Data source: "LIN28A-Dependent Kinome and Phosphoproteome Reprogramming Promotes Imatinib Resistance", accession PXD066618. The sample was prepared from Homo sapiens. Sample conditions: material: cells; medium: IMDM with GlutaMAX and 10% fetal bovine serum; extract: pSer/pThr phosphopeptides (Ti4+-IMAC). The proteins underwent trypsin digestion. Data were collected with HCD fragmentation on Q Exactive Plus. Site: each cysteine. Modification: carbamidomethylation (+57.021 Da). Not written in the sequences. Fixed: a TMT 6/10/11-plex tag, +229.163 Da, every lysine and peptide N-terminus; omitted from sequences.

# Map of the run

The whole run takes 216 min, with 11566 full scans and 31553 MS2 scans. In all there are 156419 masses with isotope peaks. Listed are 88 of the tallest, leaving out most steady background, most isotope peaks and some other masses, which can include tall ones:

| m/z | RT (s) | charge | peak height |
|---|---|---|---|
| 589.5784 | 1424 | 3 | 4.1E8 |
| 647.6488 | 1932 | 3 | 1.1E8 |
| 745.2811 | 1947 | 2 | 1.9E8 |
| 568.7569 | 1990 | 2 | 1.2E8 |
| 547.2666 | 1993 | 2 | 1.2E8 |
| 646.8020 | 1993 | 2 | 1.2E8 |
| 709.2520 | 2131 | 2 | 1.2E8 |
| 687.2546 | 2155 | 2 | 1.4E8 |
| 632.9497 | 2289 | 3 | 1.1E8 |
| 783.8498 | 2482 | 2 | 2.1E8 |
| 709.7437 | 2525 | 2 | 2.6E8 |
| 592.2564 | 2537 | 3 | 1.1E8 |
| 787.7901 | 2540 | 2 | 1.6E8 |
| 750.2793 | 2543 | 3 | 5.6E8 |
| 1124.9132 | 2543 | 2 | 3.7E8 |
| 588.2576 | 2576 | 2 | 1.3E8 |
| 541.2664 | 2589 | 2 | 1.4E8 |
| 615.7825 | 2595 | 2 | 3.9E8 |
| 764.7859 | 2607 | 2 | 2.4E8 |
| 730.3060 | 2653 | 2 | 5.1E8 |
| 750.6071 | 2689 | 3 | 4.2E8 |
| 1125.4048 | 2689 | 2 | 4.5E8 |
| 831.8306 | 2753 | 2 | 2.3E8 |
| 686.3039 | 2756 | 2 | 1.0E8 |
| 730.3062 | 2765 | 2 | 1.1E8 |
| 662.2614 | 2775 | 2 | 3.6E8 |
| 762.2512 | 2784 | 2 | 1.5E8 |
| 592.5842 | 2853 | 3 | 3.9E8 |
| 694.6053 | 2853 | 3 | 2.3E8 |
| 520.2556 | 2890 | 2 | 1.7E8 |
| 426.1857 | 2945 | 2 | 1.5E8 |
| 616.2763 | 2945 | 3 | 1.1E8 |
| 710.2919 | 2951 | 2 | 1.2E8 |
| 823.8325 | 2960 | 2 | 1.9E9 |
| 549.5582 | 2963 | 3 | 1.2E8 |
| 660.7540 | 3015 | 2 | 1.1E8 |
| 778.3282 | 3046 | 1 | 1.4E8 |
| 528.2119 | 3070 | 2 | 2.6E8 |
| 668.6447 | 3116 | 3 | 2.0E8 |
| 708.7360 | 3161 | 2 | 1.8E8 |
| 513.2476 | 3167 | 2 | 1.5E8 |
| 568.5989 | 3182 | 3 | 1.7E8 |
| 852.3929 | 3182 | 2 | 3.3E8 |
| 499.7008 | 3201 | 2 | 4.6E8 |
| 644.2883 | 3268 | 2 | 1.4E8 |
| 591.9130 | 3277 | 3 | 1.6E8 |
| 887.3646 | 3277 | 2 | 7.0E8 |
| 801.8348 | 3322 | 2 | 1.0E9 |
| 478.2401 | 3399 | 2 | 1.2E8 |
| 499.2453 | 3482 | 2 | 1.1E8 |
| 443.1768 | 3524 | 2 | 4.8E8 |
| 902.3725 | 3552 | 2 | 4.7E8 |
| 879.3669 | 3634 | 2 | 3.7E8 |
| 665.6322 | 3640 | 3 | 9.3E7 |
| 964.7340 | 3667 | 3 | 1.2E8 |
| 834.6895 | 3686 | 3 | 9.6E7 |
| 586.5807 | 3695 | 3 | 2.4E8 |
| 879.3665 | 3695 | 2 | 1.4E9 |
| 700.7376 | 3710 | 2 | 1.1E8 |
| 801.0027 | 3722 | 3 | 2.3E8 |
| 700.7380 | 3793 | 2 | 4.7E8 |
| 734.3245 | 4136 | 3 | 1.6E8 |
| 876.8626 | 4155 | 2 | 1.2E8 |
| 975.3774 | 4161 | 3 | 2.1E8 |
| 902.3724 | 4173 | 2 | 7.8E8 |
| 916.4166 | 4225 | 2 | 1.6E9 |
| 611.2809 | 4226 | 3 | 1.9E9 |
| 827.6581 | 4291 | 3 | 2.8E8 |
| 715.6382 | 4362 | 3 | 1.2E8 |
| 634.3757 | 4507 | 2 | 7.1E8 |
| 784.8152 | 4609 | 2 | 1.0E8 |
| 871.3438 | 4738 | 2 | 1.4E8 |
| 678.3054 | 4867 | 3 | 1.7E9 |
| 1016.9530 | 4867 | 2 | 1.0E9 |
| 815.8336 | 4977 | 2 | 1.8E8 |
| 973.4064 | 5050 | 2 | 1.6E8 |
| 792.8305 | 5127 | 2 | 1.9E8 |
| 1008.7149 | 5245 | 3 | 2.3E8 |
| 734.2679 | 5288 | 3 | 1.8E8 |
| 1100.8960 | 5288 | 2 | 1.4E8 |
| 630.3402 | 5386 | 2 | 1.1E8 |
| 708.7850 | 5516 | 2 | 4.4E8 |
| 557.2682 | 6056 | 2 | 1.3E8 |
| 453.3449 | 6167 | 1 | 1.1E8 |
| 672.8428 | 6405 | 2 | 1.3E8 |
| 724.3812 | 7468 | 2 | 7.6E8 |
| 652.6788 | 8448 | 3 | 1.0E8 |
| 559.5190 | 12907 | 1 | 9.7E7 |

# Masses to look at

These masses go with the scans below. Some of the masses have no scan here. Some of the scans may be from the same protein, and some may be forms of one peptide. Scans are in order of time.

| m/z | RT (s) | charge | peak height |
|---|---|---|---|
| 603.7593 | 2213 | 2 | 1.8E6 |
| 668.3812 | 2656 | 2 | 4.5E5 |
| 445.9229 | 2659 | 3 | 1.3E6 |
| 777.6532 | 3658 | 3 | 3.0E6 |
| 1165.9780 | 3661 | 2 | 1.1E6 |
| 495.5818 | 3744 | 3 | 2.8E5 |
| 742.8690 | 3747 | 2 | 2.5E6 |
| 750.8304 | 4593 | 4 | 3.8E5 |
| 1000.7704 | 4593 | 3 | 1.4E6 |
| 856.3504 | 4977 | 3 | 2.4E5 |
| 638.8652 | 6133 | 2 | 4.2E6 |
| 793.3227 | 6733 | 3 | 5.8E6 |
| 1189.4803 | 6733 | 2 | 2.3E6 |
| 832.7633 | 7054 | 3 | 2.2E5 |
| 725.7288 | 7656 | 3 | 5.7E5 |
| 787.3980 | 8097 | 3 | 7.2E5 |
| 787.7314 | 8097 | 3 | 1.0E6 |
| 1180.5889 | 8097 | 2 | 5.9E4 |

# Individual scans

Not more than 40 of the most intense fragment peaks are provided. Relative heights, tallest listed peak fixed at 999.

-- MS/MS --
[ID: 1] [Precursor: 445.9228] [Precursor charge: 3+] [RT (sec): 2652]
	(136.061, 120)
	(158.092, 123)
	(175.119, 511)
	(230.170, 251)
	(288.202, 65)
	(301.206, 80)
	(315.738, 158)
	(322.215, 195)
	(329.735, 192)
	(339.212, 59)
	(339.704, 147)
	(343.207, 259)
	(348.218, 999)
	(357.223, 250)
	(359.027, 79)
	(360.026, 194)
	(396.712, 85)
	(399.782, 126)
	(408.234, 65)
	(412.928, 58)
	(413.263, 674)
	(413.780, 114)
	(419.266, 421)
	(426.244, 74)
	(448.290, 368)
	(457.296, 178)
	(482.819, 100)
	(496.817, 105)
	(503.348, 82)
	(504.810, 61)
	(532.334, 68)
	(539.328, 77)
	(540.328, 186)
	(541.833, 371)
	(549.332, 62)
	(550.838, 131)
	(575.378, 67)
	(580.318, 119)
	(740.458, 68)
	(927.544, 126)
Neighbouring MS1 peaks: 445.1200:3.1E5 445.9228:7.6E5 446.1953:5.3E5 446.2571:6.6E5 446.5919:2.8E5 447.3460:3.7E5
Assignments: 413.26 is p-H3PO4^3, 175.12 is y(1), 448.29 is b(5)-H3PO4^2, 343.21 is y(3), 230.17 is tag ion, 329.74 is b(2)^2, 158.09 is y(1)-NH3, 580.32 is y(6)-H3PO4, 413.78 is b(4)^2, 496.82 is b(6)-H3PO4^2, 301.21 is b(1), 532.33 is b(7)-H3PO4^2
Plausible peptides: {"AKPAS[+79.9663]PAR": "high, 99%"}

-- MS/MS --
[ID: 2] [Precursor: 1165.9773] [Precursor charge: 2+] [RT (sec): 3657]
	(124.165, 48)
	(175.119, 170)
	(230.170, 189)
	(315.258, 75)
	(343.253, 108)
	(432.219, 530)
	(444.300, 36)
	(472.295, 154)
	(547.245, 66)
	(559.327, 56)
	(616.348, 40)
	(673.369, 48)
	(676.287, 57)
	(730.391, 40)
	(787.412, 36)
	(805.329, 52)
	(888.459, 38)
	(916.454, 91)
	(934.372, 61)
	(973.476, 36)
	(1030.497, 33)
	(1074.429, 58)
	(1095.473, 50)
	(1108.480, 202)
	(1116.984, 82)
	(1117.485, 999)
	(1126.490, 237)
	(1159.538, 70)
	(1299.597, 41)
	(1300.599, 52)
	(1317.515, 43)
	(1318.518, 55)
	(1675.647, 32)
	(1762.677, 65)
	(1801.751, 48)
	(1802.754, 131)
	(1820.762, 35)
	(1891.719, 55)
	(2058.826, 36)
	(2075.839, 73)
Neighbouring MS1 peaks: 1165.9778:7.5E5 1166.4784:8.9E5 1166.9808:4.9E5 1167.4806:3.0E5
Assignments: 432.22 is y(4), 230.17 is tag ion, 175.12 is y(1), 472.30 is b(2), 343.25 is b(1), 916.45 is b(8), 1116.98 is p-H3PO4^2, 315.26 is a(1), 1159.54 is b(11), 547.25 is y(5), 934.37 is y(8), 1074.43 is y(10)-H3PO4, 676.29 is y(6), 559.33 is b(3), 1318.52 is y(13)-H3PO4 iso1, 805.33 is y(7), 1300.60 is b(13)-H3PO4 iso1, 1801.75 is b(17)-H3PO4, 673.37 is b(5), 1317.52 is y(13)-H3PO4, 1299.60 is b(13)-H3PO4, 616.35 is b(4), 730.39 is b(6), 888.46 is a(8), 444.30 is a(2), 973.48 is b(9), 787.41 is b(7), 1030.50 is b(10)
Plausible peptides: {"LESGGGGEGGEGT[+79.9663]EEEDGAER": "high, 99%"}

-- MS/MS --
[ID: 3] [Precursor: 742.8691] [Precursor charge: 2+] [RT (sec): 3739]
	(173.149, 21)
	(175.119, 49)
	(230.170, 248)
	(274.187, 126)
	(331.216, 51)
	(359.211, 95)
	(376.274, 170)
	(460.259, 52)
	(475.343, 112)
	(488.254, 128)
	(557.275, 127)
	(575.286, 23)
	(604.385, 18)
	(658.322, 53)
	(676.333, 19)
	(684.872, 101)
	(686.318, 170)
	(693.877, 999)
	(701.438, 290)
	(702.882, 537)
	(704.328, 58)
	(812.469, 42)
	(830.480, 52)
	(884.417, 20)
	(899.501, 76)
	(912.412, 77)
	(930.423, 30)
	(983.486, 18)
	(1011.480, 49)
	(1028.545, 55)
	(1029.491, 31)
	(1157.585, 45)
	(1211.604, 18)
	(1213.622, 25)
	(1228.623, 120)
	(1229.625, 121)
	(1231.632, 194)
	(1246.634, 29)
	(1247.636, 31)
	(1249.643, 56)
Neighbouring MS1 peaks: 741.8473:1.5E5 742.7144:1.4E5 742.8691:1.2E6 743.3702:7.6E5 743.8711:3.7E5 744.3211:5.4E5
Assignments: 693.88 is p-H3PO4^2, 701.44 is y(4), 230.17 is tag ion, 376.27 is y(1), 686.32 is b(4)-H3PO4, 488.25 is b(2), 557.28 is b(3)-H3PO4, 475.34 is y(2), 359.21 is b(1), 912.41 is b(6)-H3PO4, 899.50 is y(6)-H3PO4, 1028.55 is y(7)-H3PO4, 830.48 is y(5), 460.26 is a(2), 331.22 is a(1), 1011.48 is b(7)-H3PO4, 812.47 is y(5)-H2O, 604.39 is y(3)
Plausible peptides: {"EES[+79.9663]EPEVK": "high, 99%"}

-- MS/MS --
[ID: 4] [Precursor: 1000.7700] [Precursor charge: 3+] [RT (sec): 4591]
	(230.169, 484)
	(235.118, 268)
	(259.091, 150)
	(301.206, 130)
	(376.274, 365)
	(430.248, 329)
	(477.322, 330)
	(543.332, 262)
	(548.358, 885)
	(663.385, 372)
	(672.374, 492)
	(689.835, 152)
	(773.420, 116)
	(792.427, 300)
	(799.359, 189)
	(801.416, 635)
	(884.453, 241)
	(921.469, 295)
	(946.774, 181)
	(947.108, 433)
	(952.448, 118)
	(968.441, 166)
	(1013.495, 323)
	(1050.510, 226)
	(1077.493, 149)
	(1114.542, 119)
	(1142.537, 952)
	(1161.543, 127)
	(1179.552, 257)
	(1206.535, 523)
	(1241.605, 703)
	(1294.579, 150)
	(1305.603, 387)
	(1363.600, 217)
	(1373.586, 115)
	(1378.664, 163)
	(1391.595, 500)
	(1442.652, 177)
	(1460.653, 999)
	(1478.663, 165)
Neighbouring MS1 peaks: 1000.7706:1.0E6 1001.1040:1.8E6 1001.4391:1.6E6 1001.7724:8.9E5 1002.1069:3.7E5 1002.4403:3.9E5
Assignments: 1460.65 is y(11)-H3PO4, 1142.54 is b(8)-CH4SO, 548.36 is y(3), 1241.61 is b(9)-CH4SO, 801.42 is b(5), 1206.54 is b(8), 672.37 is b(4), 230.17 is tag ion, 1305.60 is b(9), 663.39 is y(4), 376.27 is y(1), 477.32 is y(2), 430.25 is b(2), 1013.50 is b(7)-CH4SO, 792.43 is y(5), 921.47 is y(6), 235.12 is int HP, 543.33 is b(3), 1179.55 is y(8), 884.45 is b(6)-CH4SO, 1050.51 is y(7), 1363.60 is y(10)-H3PO4, 799.36 is y(12)-H3PO4^2, 1442.65 is b(10), 1378.66 is b(10)-CH4SO, 1294.58 is y(9), 259.09 is int EE, 1077.49 is b(7), 301.21 is b(1), 1161.54 is y(8)-H2O, 773.42 is a(5)
Plausible peptides: {"AELEEM[+15.9949]EEVHPS[+79.9663]DEEEEDATK": "high, 99%"}

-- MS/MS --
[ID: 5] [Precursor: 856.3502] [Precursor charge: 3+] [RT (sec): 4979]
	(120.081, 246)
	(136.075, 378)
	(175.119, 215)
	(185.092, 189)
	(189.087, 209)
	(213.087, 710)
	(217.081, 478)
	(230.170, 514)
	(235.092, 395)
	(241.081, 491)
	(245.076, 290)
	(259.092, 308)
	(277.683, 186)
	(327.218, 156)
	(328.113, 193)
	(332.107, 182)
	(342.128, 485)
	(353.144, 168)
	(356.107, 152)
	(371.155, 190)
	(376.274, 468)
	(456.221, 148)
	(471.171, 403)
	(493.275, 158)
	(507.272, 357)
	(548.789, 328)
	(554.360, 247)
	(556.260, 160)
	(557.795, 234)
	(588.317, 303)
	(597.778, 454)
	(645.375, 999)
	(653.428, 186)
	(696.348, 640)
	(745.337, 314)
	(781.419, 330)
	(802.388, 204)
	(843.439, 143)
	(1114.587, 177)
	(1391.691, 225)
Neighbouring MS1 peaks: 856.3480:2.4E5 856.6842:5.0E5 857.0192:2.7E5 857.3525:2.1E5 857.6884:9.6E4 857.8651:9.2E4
Assignments: 213.09 is int PD, 696.35 is b(10)-H3PO4^2, 230.17 is tag ion, 241.08 is int EE-H2O, 342.13 is int PDE, 217.08 is y(2)-H2O, 597.78 is b(8)-H2O^2, 471.17 is int PDEE, 235.09 is y(2), 136.08 is imm. Y, 507.27 is b(7)-H3PO4^2, 745.34 is b(10)^2, 259.09 is int EE, 245.08 is int DE, 554.36 is b(3)-H3PO4, 557.80 is b(8)-H3PO4^2, 1391.69 is b(10)-H3PO4, 802.39 is b(12)-H3PO4^2, 185.09 is int PD-CO, 653.43 is b(4)-H3PO4, 277.68 is b(3)-H3PO4^2, 332.11 is y(3)-H2O, 1114.59 is b(8)-H3PO4, 556.26 is b(7)^2, 327.22 is b(4)-H3PO4^2, 456.22 is b(5)^2
Plausible peptides: {"RVS[+79.9663]VCAETYNPDEEEEDTD": "fairly high, 90%"}

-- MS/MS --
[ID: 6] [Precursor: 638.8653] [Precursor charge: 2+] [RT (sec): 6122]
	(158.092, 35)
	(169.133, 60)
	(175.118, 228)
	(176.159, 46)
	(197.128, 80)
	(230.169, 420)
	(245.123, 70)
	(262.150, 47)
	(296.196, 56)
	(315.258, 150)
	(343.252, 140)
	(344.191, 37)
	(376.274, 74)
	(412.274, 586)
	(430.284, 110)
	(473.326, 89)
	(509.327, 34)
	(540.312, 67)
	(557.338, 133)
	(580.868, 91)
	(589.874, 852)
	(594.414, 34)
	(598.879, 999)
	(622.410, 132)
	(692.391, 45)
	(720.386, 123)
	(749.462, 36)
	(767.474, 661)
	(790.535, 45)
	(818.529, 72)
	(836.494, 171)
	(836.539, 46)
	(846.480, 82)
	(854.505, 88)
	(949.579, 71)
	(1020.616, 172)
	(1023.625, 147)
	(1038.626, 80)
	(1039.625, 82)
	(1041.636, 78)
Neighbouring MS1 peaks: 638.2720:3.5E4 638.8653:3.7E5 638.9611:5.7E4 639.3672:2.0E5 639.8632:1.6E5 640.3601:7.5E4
Assignments: 589.87 is p-H3PO4^2, 767.47 is y(7), 412.27 is b(2)-H3PO4, 230.17 is tag ion, 175.12 is y(1), 836.49 is y(8)-H3PO4, 315.26 is a(1), 343.25 is b(1), 557.34 is y(5), 622.41 is b(4)-H3PO4, 720.39 is b(4), 197.13 is int PV, 818.53 is b(6)-H3PO4, 245.12 is y(2)-NH3, 540.31 is y(5)-NH3, 169.13 is int PV-CO, 296.20 is int PVV, 262.15 is y(2), 692.39 is a(4), 344.19 is y(3)-NH3, 749.46 is y(7)-H2O, 158.09 is y(1)-NH3, 509.33 is b(3)-H3PO4
Plausible peptides: {"LS[+79.9663]PLPVVSR": "high, 99%"}

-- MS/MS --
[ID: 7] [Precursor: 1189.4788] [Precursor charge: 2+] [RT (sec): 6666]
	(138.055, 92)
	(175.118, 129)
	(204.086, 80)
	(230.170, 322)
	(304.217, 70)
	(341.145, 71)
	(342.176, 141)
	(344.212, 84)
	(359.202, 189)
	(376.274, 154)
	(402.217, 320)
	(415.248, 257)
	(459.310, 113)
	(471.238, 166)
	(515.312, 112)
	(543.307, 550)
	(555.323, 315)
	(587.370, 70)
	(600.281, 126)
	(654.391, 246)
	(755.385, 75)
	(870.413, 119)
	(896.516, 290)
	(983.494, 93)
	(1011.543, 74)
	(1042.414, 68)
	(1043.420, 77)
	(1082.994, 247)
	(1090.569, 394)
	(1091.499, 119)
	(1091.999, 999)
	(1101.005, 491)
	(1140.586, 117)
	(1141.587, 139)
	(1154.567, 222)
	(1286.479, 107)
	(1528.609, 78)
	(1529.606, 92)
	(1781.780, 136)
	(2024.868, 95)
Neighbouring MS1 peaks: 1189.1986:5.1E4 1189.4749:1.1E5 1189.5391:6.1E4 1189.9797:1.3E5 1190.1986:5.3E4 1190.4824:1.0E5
Assignments: 230.17 is tag ion, 402.22 is b(2), 555.32 is y(5), 896.52 is y(8), 654.39 is y(6), 359.20 is y(3), 471.24 is b(3)-H3PO4, 342.18 is y(3)-NH3, 1141.59 is y(10) iso1, 175.12 is y(1), 600.28 is b(4)-H3PO4, 1140.59 is y(10), 1011.54 is y(9)
Plausible peptides: {"GDS[+79.9663]ES[+79.9663]EEDEDLEVPVPSR": "high, 99%"}

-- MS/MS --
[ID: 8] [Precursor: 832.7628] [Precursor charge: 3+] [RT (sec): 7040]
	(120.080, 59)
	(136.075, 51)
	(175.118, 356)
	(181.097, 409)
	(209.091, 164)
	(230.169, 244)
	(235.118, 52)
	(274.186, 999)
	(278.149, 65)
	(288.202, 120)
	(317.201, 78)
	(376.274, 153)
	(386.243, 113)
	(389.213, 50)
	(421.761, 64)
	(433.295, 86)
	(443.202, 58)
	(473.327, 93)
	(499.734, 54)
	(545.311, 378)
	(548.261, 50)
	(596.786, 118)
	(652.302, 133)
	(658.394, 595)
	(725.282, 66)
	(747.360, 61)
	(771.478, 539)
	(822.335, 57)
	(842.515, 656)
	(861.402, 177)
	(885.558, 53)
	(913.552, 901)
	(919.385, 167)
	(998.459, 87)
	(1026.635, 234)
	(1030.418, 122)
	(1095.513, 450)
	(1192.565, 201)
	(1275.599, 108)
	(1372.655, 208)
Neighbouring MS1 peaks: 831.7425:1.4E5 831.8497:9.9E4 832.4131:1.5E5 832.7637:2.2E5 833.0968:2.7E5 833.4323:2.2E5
Assignments: 274.19 is y(2), 913.55 is b(7), 842.52 is b(6), 658.39 is b(4), 771.48 is b(5), 1095.51 is y(9), 545.31 is b(3), 175.12 is y(1), 230.17 is tag ion, 1026.64 is b(8), 1372.66 is y(12)-H3PO4, 1192.57 is y(10), 861.40 is y(7), 596.79 is y(10)^2, 1275.60 is y(11)-H3PO4, 998.46 is y(8), 317.20 is b(1), 747.36 is y(6), 499.73 is y(8)^2, 885.56 is a(7), 235.12 is int PH, 389.21 is y(3), 548.26 is y(9)^2
Plausible peptides: {"SLDLLAALPT[+79.9663]PPHNQTEDVR": "high, 99%"}

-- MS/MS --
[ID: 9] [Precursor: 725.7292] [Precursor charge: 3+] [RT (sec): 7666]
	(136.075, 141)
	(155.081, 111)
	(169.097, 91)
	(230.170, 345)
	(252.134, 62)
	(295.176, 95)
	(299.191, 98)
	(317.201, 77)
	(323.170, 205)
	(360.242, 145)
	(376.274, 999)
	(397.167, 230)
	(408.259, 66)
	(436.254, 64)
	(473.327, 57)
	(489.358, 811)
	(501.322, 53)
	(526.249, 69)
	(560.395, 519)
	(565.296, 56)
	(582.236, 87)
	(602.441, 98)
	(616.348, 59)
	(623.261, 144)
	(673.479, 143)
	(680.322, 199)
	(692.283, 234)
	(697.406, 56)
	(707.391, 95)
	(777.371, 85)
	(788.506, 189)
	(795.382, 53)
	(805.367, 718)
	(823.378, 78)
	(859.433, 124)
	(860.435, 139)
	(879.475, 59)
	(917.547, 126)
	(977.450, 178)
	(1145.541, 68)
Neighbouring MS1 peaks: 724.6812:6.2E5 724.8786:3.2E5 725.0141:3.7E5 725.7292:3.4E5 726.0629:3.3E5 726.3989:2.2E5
Assignments: 376.27 is y(1), 489.36 is y(2), 805.37 is b(5)-H2O, 560.40 is y(3), 230.17 is tag ion, 692.28 is b(4)-H2O, 397.17 is b(1), 323.17 is int PGPA, 788.51 is y(5), 977.45 is b(7), 623.26 is b(3), 673.48 is y(4), 917.55 is y(6), 155.08 is int PG, 169.10 is int PA, 823.38 is b(5), 526.25 is int PALED, 1145.54 is b(9), 436.25 is int PGPAL, 252.13 is int PGP, 879.48 is b(7)-H3PO4, 565.30 is int PGPALE, 795.38 is a(5)
Plausible peptides: {"S[+79.9663]PESLPGPALEDIAIK": "high, 99%"}

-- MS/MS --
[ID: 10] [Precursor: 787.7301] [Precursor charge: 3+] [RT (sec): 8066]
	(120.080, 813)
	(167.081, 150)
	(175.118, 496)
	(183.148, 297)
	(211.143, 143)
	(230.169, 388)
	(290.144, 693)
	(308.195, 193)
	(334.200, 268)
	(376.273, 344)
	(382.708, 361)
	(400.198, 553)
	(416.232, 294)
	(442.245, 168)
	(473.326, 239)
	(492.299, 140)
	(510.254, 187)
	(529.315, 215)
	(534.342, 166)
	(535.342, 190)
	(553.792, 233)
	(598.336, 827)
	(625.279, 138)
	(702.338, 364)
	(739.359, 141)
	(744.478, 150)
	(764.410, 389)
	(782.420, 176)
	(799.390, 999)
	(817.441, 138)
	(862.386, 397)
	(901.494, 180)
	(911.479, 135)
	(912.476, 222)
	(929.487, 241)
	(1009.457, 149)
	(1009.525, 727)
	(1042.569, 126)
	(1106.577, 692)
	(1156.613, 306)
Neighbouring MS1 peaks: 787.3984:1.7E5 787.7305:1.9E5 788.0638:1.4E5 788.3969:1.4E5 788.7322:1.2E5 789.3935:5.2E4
Assignments: 799.39 is y(7), 598.34 is b(4)-H3PO4, 120.08 is imm. F, 1009.53 is y(9), 290.14 is y(2), 1106.58 is y(10), 400.20 is y(7)^2, 175.12 is y(1), 862.39 is b(6)-H2O, 230.17 is tag ion, 702.34 is y(6), 1156.61 is b(9)-H3PO4, 183.15 is int PL-CO, 416.23 is b(2), 929.49 is b(7)-H3PO4, 553.79 is y(10)^2, 912.48 is y(8), 529.32 is b(3), 308.20 is int PPL, 510.25 is int PPSID, 782.42 is b(6)-H3PO4, 1009.46 is b(7)-H2O, 211.14 is int PL, 625.28 is int PPSIDD, 1042.57 is b(8)-H3PO4
Plausible peptides: {"GELS[+79.9663]PSFLNPPLPPSIDDR picked at isotope +1": "high, 99%"}

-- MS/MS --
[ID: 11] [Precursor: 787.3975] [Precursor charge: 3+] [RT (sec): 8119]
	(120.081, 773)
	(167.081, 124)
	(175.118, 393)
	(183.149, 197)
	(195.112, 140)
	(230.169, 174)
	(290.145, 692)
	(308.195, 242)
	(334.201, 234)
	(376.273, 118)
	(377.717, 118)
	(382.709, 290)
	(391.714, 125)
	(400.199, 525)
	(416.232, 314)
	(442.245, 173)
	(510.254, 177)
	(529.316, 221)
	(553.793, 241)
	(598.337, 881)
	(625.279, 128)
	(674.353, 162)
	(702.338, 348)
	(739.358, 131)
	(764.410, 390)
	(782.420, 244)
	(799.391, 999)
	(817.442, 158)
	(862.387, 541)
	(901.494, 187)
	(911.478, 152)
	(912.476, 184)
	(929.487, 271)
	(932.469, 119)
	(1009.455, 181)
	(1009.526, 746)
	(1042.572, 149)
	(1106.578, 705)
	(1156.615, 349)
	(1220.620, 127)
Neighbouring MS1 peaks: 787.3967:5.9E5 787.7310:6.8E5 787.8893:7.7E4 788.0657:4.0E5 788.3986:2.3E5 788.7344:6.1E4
Assignments: 799.39 is y(7), 598.34 is b(4)-H3PO4, 120.08 is imm. F, 1009.53 is y(9), 1106.58 is y(10), 290.15 is y(2), 862.39 is b(6)-H2O, 400.20 is y(7)^2, 175.12 is y(1), 1156.62 is b(9)-H3PO4, 702.34 is y(6), 416.23 is b(2), 929.49 is b(7)-H3PO4, 782.42 is b(6)-H3PO4, 308.20 is int PPL, 553.79 is y(10)^2, 529.32 is b(3), 912.48 is y(8), 1009.46 is b(7)-H2O, 510.25 is int PPSID, 230.17 is tag ion, 1042.57 is b(8)-H3PO4, 195.11 is int PP, 625.28 is int PPSIDD, 1220.62 is y(11)
Plausible peptides: {"GELS[+79.9663]PSFLNPPLPPSIDDR": "high, 99%"}

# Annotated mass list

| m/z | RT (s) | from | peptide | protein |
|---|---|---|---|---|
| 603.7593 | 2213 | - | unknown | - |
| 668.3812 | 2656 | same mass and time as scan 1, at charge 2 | AKPAS[+79.9663]PAR | MAP1A (or a close relative) |
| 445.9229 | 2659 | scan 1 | AKPAS[+79.9663]PAR | MAP1A (or a close relative) |
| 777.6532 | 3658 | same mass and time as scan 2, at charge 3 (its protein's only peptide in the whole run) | LESGGGGEGGEGT[+79.9663]EEEDGAER | PRMT6 (rests on one peptide) |
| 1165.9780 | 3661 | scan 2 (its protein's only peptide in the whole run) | LESGGGGEGGEGT[+79.9663]EEEDGAER | PRMT6 (rests on one peptide) |
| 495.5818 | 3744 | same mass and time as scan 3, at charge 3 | EES[+79.9663]EPEVK | MAP1A |
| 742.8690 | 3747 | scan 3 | EES[+79.9663]EPEVK | MAP1A |
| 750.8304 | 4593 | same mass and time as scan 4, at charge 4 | AELEEM[+15.9949]EEVHPS[+79.9663]DEEEEDATK | MAP1A |
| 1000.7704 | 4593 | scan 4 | AELEEM[+15.9949]EEVHPS[+79.9663]DEEEEDATK | MAP1A |
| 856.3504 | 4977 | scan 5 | RVS[+79.9663]VCAETYNPDEEEEDTD | PRKAR2A |
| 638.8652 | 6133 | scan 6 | LS[+79.9663]PLPVVSR | KMT2D |
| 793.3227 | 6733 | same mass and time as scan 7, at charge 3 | GDS[+79.9663]ES[+79.9663]EEDEDLEVPVPSR | PRKAR2A |
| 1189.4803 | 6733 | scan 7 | GDS[+79.9663]ES[+79.9663]EEDEDLEVPVPSR | PRKAR2A |
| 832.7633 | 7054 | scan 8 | SLDLLAALPT[+79.9663]PPHNQTEDVR | KMT2D |
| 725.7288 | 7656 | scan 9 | S[+79.9663]PESLPGPALEDIAIK | MAP1A |
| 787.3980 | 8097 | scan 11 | GELS[+79.9663]PSFLNPPLPPSIDDR | MAP1A |
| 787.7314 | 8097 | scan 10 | GELS[+79.9663]PSFLNPPLPPSIDDR picked at isotope +1 | MAP1A |
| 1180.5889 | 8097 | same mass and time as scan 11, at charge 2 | GELS[+79.9663]PSFLNPPLPPSIDDR | MAP1A |

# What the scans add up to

- Scans 1, 3, 4, 9, 10 and 11: 5 peptides of Microtubule-associated protein 1A (MAP1A, P78559). These scans cover residues 642-649, 656-676, 1326-1341, 2446-2464 and 2613-2620 of its 2803 residues. 1 of the peptides could also come from a close relative.
- Scans 5 and 7: 2 peptides of cAMP-dependent protein kinase type II-alpha regulatory subunit (PRKAR2A, P13861). These scans cover residues 76-93 and 97-115 of its 404 residues.
- Scans 6 and 8: 2 peptides of Histone-lysine N-methyltransferase 2D (KMT2D, O14686). These scans cover residues 653-661 and 4673-4692 of its 5537 residues.